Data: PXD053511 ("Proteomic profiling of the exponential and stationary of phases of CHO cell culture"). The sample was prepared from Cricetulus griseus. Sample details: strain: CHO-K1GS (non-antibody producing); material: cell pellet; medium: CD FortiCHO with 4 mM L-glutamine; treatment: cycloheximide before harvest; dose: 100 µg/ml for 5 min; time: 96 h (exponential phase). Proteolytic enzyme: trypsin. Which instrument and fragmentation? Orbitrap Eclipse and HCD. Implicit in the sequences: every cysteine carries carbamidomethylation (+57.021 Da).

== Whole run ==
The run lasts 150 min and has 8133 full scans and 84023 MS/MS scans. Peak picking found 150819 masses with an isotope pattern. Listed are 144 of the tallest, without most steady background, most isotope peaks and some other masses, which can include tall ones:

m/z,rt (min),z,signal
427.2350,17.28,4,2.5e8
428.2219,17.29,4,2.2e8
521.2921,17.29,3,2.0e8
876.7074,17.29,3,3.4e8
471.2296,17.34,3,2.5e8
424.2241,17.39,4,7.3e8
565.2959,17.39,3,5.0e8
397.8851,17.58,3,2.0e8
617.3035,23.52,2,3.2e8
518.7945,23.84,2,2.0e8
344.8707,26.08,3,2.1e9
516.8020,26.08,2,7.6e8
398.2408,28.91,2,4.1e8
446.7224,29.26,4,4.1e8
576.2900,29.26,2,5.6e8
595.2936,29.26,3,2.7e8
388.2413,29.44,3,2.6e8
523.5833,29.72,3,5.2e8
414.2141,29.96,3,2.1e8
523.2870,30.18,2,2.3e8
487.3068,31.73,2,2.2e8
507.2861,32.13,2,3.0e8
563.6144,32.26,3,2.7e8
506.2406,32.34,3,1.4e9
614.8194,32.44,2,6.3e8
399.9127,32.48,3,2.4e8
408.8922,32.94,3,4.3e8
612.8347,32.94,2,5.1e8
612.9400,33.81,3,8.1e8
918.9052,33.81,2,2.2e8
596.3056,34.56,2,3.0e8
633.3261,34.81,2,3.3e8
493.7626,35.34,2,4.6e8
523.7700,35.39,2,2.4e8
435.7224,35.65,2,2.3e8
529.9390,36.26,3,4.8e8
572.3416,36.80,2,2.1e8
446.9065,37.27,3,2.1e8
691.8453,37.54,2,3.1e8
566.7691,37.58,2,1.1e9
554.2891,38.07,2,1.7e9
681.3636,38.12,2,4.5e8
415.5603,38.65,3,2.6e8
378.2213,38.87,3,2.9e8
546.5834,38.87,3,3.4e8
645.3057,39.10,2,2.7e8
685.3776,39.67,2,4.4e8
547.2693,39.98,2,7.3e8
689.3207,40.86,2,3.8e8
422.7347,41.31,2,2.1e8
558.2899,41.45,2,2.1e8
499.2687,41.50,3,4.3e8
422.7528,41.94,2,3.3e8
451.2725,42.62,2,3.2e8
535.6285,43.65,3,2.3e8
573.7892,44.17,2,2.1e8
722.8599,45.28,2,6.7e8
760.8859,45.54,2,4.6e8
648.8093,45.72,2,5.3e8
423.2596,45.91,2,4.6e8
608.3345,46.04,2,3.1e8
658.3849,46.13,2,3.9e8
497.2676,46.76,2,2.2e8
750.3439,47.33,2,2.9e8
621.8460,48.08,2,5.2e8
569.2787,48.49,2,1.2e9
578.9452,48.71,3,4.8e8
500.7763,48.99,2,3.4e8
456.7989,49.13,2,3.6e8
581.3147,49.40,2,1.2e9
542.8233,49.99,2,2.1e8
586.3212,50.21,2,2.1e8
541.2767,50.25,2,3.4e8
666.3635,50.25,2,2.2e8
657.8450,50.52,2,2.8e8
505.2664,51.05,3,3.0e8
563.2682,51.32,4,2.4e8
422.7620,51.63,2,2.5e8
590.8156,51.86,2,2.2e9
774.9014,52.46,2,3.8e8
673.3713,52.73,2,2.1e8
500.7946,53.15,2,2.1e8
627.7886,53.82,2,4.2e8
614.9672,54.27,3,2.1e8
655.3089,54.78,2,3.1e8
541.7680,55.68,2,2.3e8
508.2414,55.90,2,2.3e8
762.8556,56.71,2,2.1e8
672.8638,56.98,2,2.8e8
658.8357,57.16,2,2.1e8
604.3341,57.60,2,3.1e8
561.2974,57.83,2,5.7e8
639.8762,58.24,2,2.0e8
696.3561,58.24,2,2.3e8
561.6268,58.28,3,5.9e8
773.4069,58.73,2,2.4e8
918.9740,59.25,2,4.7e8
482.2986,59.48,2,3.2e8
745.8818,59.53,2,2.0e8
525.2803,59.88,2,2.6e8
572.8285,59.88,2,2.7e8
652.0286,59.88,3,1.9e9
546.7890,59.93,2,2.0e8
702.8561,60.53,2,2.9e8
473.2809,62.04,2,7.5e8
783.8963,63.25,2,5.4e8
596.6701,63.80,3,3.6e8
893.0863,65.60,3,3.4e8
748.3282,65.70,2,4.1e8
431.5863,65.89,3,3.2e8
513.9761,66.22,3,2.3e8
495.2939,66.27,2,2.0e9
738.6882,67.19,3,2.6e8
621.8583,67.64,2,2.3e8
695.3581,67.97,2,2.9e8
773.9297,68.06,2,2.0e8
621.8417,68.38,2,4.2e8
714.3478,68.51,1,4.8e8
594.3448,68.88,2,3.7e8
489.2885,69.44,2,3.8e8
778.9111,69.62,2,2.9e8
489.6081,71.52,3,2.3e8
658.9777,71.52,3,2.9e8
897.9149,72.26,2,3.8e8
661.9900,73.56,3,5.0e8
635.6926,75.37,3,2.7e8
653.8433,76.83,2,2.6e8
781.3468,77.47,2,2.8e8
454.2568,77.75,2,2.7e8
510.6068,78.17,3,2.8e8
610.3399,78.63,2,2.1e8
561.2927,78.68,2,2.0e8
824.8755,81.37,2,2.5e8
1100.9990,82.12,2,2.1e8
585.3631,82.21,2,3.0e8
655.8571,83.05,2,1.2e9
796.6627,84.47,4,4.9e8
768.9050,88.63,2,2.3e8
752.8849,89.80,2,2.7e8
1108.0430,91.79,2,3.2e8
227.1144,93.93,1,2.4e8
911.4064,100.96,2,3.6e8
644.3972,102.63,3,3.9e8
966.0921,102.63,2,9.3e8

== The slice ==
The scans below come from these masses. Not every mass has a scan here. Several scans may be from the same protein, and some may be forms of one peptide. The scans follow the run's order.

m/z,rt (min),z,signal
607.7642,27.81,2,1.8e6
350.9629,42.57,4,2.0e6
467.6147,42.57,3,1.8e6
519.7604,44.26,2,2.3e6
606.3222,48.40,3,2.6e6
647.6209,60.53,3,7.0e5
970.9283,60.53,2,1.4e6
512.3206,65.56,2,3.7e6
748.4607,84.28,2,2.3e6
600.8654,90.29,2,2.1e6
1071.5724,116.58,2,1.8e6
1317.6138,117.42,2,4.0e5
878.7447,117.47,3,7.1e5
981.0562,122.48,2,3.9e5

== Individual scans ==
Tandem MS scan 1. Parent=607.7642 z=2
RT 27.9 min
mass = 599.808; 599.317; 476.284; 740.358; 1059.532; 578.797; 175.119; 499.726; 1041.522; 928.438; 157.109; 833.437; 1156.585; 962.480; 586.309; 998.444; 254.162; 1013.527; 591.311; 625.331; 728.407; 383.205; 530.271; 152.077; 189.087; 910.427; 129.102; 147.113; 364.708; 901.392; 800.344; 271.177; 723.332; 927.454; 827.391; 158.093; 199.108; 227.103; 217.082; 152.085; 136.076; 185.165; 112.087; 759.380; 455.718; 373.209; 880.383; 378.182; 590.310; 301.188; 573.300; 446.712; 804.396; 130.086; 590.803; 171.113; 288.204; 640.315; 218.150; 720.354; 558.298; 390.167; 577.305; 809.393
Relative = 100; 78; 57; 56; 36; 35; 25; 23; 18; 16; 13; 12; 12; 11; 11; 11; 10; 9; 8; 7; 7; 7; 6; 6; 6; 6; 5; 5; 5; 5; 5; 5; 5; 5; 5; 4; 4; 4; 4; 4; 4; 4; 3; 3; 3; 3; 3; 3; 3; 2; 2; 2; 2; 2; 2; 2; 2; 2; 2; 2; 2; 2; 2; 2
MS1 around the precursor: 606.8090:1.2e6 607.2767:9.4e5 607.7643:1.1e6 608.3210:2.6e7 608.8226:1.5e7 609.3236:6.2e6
Best match: SEPTCYVACK
Estimated confidence: probable
Source protein: rRNA adenine N(6)-methyltransferase (Tfb2m, A0A8C2LEF8)
Peaks accounted for:
y1-H2O	129.102
y1-NH3	130.086
imm. Y	136.076
y1	147.113
a2	189.087
b2	217.082
y3	378.182
y8++	499.726
y5	640.315
y6	800.344
y7	901.392
y8	998.444

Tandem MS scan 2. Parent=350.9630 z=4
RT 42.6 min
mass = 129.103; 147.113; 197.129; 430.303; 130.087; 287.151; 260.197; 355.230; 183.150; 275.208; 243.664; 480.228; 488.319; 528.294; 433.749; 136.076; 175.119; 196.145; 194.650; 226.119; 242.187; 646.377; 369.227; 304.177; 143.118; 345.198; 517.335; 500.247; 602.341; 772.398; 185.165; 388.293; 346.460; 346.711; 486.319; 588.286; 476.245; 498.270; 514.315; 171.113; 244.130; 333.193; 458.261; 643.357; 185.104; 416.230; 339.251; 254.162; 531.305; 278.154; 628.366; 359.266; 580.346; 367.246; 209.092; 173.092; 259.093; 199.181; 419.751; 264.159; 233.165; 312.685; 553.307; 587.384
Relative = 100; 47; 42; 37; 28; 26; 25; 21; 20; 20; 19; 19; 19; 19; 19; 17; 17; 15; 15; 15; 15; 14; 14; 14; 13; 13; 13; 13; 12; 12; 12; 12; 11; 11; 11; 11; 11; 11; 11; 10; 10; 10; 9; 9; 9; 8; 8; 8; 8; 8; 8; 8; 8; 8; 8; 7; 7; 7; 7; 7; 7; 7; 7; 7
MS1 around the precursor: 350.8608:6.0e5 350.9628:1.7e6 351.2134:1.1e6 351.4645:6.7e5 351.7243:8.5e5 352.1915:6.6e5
Best match: QLFRPIEELKK
Estimated confidence: confident
Source protein: Nucleotide exchange factor SIL1 (Sil1, A0A9J7FE92)
Peaks accounted for:
y1-H2O	129.103
y1-NH3	130.087
y1	147.113
y3++	194.650
b4-H2O++	264.159
y2	275.208
b5-H2O++	312.685
precursor-H2O++++	346.460
precursor-H2O++++ isotope	346.711
internal RPI	367.246
b6-H2O++	369.227
y3	388.293
y7-H2O++	419.751
b7-H2O++	433.749
b8-H2O++	498.270
internal LFRP	514.315
y4	517.335
b4-NH3	528.294
y9++	580.346
y5-H2O	628.366
y5	646.377

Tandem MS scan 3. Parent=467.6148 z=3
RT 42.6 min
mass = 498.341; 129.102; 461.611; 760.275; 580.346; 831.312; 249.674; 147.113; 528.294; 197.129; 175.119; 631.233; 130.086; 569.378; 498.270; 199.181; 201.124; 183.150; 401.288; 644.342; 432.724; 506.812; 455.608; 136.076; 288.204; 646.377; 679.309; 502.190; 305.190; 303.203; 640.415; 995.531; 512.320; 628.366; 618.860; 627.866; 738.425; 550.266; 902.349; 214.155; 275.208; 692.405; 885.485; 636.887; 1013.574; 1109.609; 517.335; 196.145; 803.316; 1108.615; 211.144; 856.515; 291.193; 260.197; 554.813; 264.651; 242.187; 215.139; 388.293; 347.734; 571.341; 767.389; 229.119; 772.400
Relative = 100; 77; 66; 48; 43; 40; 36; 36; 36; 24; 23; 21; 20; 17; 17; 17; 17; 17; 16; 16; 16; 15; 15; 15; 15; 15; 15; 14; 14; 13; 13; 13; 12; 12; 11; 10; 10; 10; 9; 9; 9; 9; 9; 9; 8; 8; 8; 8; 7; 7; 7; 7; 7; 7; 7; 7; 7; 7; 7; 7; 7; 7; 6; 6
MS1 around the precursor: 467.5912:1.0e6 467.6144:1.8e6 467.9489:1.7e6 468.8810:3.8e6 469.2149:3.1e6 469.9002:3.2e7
Same neutral mass as scan 2, in a different charge state and at about the same time. The peaks in common include that scan's y1, y2, y3, y4, y5 and y9++.
Best match: QLFRPIEELKK
Estimated confidence: confident
Source protein: Nucleotide exchange factor SIL1 (Sil1, A0A9J7FE92)
Peaks accounted for:
y1-H2O	129.102
y1-NH3	130.086
y1	147.113
a2	214.155
b4-NH3++	264.651
y2	275.208
y3	388.293
precursor-H2O+++	461.611
b8-H2O++	498.270
y8++	506.812
y4	517.335
b4-NH3	528.294
b9-H2O++	554.813
y9-H2O++	571.341
y9++	580.346
b10-H2O++	618.860
b10++	627.866
y5-H2O	628.366
y10++	636.887
y5	646.377
b6-NH3	738.425
y7	856.515
b8-H2O	995.531
b9-H2O	1108.615
b9-NH3	1109.609

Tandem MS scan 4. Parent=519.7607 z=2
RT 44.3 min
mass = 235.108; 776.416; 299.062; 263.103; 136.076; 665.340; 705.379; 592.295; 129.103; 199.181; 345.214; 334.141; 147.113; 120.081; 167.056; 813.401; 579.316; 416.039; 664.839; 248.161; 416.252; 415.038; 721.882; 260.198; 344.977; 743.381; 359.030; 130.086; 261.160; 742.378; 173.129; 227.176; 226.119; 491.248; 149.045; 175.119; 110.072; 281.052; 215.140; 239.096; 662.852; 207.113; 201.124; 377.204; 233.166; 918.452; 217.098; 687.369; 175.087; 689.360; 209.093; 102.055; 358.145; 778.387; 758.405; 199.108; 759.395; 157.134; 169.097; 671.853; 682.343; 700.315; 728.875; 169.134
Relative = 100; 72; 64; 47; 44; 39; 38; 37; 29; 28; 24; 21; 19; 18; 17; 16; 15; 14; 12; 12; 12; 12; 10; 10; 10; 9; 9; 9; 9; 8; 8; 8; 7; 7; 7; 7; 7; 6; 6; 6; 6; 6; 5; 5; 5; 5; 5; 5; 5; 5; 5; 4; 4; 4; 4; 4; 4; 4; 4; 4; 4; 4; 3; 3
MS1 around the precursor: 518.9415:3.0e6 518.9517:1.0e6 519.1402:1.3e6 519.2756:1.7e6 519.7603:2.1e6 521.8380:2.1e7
Best match: DFALTNTEK
Estimated confidence: confident
Source protein: Nucleotide exchange factor SIL1 (Sil1, A0A9J7FE92)
Peaks accounted for:
imm. E	102.055
imm. F	120.081
y1-H2O	129.103
y1-NH3	130.086
y1	147.113
internal LT	215.140
a2	235.108
b2	263.103
b3	334.141
y3	377.204
y4	491.248
y5	592.295
y6-H2O	687.369
y6	705.379
y7-H2O	758.405
y7-NH3	759.395
y7	776.416
Probable second peptide in the scan: VNKPMELYYAPTK, 3+, precursor 518.61. Ions: y2 248.161, y3 345.214, y4 416.252, y5 579.316, y6 742.378

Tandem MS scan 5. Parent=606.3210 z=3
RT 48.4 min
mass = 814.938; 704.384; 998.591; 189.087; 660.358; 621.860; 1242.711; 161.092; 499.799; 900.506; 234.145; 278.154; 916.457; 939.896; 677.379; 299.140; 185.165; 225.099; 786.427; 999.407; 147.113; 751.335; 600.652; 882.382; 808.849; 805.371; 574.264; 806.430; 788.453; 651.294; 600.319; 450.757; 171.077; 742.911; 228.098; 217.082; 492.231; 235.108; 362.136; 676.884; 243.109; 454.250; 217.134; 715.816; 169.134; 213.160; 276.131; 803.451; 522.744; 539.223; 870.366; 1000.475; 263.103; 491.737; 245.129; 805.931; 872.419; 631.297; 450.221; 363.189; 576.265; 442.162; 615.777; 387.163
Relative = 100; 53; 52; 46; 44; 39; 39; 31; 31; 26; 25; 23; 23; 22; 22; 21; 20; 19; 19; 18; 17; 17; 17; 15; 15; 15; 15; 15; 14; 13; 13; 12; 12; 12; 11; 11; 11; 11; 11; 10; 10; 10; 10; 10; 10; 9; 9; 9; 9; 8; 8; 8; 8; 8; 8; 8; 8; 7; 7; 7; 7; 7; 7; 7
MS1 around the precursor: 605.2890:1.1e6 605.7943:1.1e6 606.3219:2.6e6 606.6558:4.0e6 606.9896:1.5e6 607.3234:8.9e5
Best match: STGSNQPFPIKPLSESK
Estimated confidence: confident
Source protein: Palmitoyltransferase (Zdhhc20, A0A8C2M959)
Peaks accounted for:
y1	147.113
a2	161.092
b2-H2O	171.077
b2	189.087
internal SE	217.082
internal PF-CO	217.134
b3-H2O	228.098
y2	234.145
internal NQ	243.109
internal PF	245.129
y3	363.189
internal GSNQ	387.163
y4	450.221
y9++	499.799
precursor-H2O+++	600.319
precursor-NH3+++	600.652
y11++	621.860
y6	660.358
y12-H2O++	676.884
y12-NH3++	677.379
y13++	742.911
y14++	786.427
y7	788.453
y15-H2O++	805.931
y15-NH3++	806.430
y15++	814.938
y9	998.591
y11	1242.711

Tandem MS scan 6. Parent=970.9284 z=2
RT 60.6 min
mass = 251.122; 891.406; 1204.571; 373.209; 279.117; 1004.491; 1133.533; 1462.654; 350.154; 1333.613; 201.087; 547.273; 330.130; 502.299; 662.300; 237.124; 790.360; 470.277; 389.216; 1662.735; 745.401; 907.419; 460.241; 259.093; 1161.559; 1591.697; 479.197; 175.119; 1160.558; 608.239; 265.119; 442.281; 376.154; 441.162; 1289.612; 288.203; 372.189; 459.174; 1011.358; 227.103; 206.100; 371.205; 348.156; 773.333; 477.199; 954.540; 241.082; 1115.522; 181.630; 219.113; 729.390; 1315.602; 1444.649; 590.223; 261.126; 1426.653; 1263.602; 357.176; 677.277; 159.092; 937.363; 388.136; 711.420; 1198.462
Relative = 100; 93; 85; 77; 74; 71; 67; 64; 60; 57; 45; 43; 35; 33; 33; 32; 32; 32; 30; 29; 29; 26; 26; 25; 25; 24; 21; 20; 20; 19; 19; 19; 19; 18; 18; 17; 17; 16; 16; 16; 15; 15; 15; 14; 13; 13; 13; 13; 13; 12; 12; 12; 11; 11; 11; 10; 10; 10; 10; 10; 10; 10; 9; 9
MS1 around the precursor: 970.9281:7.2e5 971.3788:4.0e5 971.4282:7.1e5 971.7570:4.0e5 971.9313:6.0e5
Best match: MFAEEEAELTQDSSPEK
Estimated confidence: confident
Source protein: Nucleotide exchange factor SIL1 (Sil1, A0A9J7FE92)
Peaks accounted for:
internal AE	201.087
internal FA	219.113
internal PE	227.103
internal EE-H2O	241.082
a2	251.122
internal EE	259.093
b2	279.117
internal AEE	330.130
internal FAE	348.156
b3	350.154
y3	373.209
internal EEE	388.136
internal AEEE	459.174
y4	460.241
internal FAEE	477.199
b4	479.197
y5	547.273
b5-H2O	590.223
b5	608.239
y6	662.300
y7-NH3	773.333
y7	790.360
y8	891.406
b8	937.363
y9	1004.491
y10-H2O	1115.522
y10	1133.533
y11	1204.571
y12-H2O	1315.602
y12	1333.613
y13-H2O	1444.649
y13	1462.654
y14	1591.697
y15	1662.735

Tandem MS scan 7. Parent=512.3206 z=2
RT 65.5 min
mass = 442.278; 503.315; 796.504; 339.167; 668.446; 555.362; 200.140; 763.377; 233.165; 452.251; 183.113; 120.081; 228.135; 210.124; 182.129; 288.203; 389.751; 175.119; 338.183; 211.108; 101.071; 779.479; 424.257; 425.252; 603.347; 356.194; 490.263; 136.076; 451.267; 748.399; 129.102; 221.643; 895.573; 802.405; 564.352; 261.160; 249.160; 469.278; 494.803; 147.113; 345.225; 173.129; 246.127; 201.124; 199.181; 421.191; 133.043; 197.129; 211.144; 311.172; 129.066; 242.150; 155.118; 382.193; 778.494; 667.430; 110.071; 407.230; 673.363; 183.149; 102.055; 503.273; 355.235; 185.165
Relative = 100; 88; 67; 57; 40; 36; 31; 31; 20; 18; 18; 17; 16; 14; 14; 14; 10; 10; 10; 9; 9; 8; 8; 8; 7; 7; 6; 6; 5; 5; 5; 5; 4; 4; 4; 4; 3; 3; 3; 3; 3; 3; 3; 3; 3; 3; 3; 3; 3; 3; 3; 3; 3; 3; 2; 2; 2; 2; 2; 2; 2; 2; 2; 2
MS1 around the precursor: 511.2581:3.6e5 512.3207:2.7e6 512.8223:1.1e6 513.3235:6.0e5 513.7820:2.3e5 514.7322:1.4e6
Best match: QVQLLPGLR
Estimated confidence: confident
Source protein: Nucleotide exchange factor SIL1 (Sil1, A0A9J7FE92)
Peaks accounted for:
a1	101.071
y1	175.119
internal LP-CO	183.149
a2	200.140
b2-H2O	210.124
b2-NH3	211.108
internal LP	211.144
y4++	221.643
b2	228.135
internal QL	242.150
y2	288.203
b3-H2O	338.183
b3-NH3	339.167
y3	345.225
internal QLL	355.235
b3	356.194
y4-NH3	425.252
y4	442.278
b4-H2O	451.267
b4-NH3	452.251
b4	469.278
precursor-H2O++	503.315
y5	555.362
b5-H2O	564.352
y6	668.446
y7-NH3	779.479
y7	796.504
y8	895.573

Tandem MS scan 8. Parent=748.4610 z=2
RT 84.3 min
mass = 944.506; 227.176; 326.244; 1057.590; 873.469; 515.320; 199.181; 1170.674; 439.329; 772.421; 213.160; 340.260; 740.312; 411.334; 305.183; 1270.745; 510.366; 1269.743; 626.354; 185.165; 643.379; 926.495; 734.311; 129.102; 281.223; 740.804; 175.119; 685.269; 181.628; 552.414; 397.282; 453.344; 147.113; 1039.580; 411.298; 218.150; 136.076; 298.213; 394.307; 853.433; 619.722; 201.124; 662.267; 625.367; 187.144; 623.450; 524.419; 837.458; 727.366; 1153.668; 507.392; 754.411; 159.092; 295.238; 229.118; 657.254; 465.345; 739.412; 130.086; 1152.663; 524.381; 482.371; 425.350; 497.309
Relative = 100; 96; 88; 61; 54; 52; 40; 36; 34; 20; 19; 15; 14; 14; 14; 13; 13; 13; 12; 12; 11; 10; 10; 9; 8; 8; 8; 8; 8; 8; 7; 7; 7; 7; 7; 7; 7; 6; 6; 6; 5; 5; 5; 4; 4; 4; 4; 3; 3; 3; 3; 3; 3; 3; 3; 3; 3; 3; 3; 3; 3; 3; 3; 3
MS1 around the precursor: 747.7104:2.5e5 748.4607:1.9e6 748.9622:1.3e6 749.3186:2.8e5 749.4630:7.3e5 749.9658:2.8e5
Best match: LLVLLATEQPLSAK
Estimated confidence: confident
Source protein: Nucleotide exchange factor SIL1 (Sil1, A0A9J7FE92)
Peaks accounted for:
y1-H2O	129.102
y1-NH3	130.086
y1	147.113
internal LV-CO	185.165
a2	199.181
y2-NH3	201.124
internal LV	213.160
y2	218.150
b2	227.176
internal LLA	298.213
y3	305.183
b3	326.244
internal VLLA	397.282
a4	411.334
b4	439.329
y5-H2O	497.309
y5	515.320
a5	524.419
b5	552.414
b6	623.450
y6-H2O	625.367
y6-NH3	626.354
y6	643.379
y7-H2O	754.411
y7	772.421
y8	873.469
y9-H2O	926.495
y9	944.506
y10-H2O	1039.580
y10	1057.590
y11-H2O	1152.663
y11-H2O isotope	1153.668
y11	1170.674
y12	1269.743
y12 isotope	1270.745

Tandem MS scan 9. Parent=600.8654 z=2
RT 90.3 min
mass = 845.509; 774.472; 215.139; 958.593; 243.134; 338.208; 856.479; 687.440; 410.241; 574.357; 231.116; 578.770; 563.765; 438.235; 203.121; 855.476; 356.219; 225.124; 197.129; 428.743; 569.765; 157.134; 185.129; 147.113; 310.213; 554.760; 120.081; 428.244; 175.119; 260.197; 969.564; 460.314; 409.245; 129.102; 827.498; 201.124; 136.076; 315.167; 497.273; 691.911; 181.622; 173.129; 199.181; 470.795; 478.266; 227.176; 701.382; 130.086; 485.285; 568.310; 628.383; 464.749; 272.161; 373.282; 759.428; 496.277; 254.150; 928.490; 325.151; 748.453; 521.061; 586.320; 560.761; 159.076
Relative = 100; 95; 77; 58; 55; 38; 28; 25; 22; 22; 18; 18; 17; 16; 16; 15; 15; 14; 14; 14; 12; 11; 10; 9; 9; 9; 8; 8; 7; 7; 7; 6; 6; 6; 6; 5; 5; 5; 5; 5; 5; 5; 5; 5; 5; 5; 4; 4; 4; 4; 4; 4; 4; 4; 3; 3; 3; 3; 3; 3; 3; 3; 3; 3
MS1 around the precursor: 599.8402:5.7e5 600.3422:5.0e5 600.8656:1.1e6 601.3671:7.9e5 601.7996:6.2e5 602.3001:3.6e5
Best match: ELLASINSLLK
Estimated confidence: confident
Source protein: Nucleotide exchange factor SIL1 (Sil1, A0A9J7FE92)
Peaks accounted for:
y1-H2O	129.102
y1-NH3	130.086
y1	147.113
internal LA-CO	157.134
internal AS	159.076
internal SI-CO	173.129
internal LA	185.129
internal LL-CO	199.181
internal SI	201.124
a2	215.139
b2-H2O	225.124
internal LL	227.176
b2	243.134
internal LAS-H2O	254.150
y2	260.197
internal LAS	272.161
internal SIN	315.167
b3-H2O	338.208
b3	356.219
y3	373.282
b4-H2O	409.245
y4	460.314
y9-H2O++	470.795
b5-H2O	496.277
y5	574.357
y6	687.440
y7	774.472
y8-H2O	827.498
y8	845.509
y9	958.593

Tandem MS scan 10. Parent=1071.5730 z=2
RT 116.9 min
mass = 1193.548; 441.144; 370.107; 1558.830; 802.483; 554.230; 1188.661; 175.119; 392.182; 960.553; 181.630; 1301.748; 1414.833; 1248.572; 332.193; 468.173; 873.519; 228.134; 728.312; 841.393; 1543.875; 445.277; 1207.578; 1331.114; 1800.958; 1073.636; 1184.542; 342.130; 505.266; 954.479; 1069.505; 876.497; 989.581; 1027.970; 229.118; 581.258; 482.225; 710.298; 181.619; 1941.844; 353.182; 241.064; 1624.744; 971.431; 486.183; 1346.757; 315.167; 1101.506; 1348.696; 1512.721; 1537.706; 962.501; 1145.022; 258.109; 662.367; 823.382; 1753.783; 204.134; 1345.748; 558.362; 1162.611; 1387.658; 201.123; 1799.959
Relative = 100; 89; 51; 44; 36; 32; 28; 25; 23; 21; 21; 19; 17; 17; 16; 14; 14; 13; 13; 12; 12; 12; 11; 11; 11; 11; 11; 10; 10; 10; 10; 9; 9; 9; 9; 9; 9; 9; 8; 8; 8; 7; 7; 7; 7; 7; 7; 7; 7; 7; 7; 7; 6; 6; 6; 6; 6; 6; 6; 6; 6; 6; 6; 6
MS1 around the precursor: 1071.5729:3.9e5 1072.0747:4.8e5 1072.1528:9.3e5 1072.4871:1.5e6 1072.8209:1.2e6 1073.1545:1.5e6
Best match: SGPEDLELLDLSAPFLIQGK
Estimated confidence: confident
Source protein: Protection of telomeres protein 1 (Pot1, A0A9J7HAY2)
Peaks accounted for:
y2	204.134
y3-NH3	315.167
y3	332.193
internal PED	342.130
y4	445.277
b5-H2O	468.173
b5	486.183
y5	558.362
b6-H2O	581.258
b7-H2O	710.298
b7	728.312
y7	802.483
b8-H2O	823.382
b8	841.393
y8	873.519
b9	954.479
y9	960.553
b10	1069.505
y10	1073.636
y11	1188.661
y12	1301.748
y13	1414.833
y14	1543.875

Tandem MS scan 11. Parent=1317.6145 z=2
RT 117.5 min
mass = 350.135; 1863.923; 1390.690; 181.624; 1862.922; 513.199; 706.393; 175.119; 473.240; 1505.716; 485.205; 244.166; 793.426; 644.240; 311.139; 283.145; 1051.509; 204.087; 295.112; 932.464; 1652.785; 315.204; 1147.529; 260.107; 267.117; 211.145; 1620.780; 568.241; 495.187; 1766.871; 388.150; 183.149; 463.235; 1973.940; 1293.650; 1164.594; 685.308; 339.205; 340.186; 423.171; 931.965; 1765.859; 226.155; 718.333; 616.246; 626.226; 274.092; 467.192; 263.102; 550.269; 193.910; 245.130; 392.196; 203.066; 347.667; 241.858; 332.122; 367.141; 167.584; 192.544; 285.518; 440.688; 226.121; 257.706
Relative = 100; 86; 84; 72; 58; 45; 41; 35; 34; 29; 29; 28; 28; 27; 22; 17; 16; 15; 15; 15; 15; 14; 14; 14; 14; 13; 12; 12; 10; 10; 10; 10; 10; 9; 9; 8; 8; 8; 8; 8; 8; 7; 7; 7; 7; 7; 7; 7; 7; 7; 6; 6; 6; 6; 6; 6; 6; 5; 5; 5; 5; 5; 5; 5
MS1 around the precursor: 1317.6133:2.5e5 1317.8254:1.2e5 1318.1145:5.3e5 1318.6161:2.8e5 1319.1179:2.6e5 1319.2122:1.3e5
Best match: SDFYMQPLFDPELEESPFFAPK
Estimated confidence: confident
Source protein: rRNA adenine N(6)-methyltransferase (Tfb2m, A0A8C2LEF8)
Peaks accounted for:
internal PL-CO	183.149
b2	203.066
internal PL	211.145
internal QP	226.121
y2-H2O	226.155
y2	244.166
internal PF	245.130
internal MQ	260.107
internal DF	263.102
internal YM-CO	267.117
internal FY-CO	283.145
internal YM	295.112
internal FY	311.139
y3	315.204
b3-H2O	332.122
internal QPL	339.205
internal PEL	340.186
b3	350.135
internal PFF	392.196
internal YMQ	423.171
internal PFFA	463.235
internal PLFD	473.240
a4	485.205
b4-H2O	495.187
b4	513.199
a5	616.246
b5-H2O	626.226
b5	644.240
internal PELEES	685.308
y6	706.393
y7	793.426
y16++	931.965
y16++ isotope	932.464
y9	1051.509
y10	1164.594
y12	1390.690
y13	1505.716
y14	1652.785
y15	1765.859
y15 isotope	1766.871
y16	1862.922
y16 isotope	1863.923
y17-NH3	1973.940

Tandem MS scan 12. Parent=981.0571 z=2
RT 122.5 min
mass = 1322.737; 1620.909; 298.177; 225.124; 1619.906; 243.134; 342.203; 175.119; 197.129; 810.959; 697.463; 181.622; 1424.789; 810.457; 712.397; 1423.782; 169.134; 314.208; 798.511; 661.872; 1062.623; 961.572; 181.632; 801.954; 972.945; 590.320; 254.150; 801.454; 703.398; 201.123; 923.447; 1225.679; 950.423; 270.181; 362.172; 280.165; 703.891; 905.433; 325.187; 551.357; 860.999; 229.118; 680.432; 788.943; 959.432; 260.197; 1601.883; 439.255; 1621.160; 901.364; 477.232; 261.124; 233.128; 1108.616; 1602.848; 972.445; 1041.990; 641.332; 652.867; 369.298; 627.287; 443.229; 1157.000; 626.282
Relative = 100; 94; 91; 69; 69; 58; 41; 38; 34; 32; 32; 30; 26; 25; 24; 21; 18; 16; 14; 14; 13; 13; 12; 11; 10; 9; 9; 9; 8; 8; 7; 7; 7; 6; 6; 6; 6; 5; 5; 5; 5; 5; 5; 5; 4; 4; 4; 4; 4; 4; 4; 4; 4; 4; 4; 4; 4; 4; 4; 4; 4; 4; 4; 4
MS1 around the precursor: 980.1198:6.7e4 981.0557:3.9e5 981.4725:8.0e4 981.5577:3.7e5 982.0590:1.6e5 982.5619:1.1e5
Best match: (ac)-SLVPVTPYTYTPLNLLK
Estimated confidence: confident
Source protein: Protection of telomeres protein 1 (Pot1, A0A9J7HAY2)
Peaks accounted for:
internal VP-CO	169.134
internal VP	197.129
internal VT	201.123
b2-H2O	225.124
internal PY-CO	233.128
b2	243.134
y2	260.197
internal PY	261.124
internal PVT-H2O	280.165
internal PVT	298.177
a3	314.208
internal PLN	325.187
b3	342.203
internal TPY	362.172
b4	439.255
internal PLNLL	551.357
internal PYTYT	626.282
y11-H2O++	652.867
y11++	661.872
y6-NH3	680.432
y6	697.463
y12++	712.397
y7	798.511
y14-H2O++	801.454
y14-H2O++ isotope	801.954
y14++	810.457
y14++ isotope	810.959
y8	961.572
y9	1062.623
y10	1225.679
y11	1322.737
y12	1423.782
y12 isotope	1424.789
y14-H2O	1601.883
y14	1619.906
y14 isotope	1620.909

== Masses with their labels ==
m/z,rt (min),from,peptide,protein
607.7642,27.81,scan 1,SEPTCYVACK,Tfb2m
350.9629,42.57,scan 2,QLFRPIEELKK,Sil1
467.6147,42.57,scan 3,QLFRPIEELKK,Sil1
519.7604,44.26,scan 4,DFALTNTEK,Sil1
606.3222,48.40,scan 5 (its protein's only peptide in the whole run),STGSNQPFPIKPLSESK,Zdhhc20 (rests on one peptide)
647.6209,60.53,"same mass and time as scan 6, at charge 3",MFAEEEAELTQDSSPEK,Sil1
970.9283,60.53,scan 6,MFAEEEAELTQDSSPEK,Sil1
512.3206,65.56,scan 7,QVQLLPGLR,Sil1
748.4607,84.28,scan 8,LLVLLATEQPLSAK,Sil1
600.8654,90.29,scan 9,ELLASINSLLK,Sil1
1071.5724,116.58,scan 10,SGPEDLELLDLSAPFLIQGK,Pot1
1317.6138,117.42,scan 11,SDFYMQPLFDPELEESPFFAPK,Tfb2m
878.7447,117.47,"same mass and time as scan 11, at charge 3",SDFYMQPLFDPELEESPFFAPK,Tfb2m
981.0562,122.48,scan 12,(ac)-SLVPVTPYTYTPLNLLK,Pot1

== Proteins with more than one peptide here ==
- Scans 1 and 11: 2 peptides of rRNA adenine N(6)-methyltransferase (Tfb2m, A0A8C2LEF8). These scans cover residues 45-66 and 69-78 of its 397 residues.
- Scans 2, 3, 4, 6, 7, 8 and 9: 6 peptides of Nucleotide exchange factor SIL1 (Sil1, A0A9J7FE92). These scans cover residues 88-96, 213-223, 327-340, 398-414, 420-428 and 502-512 of its 515 residues.
- Scans 10 and 12: 2 peptides of Protection of telomeres protein 1 (Pot1, A0A9J7HAY2). These scans cover residues 2-18 and 481-500 of its 637 residues.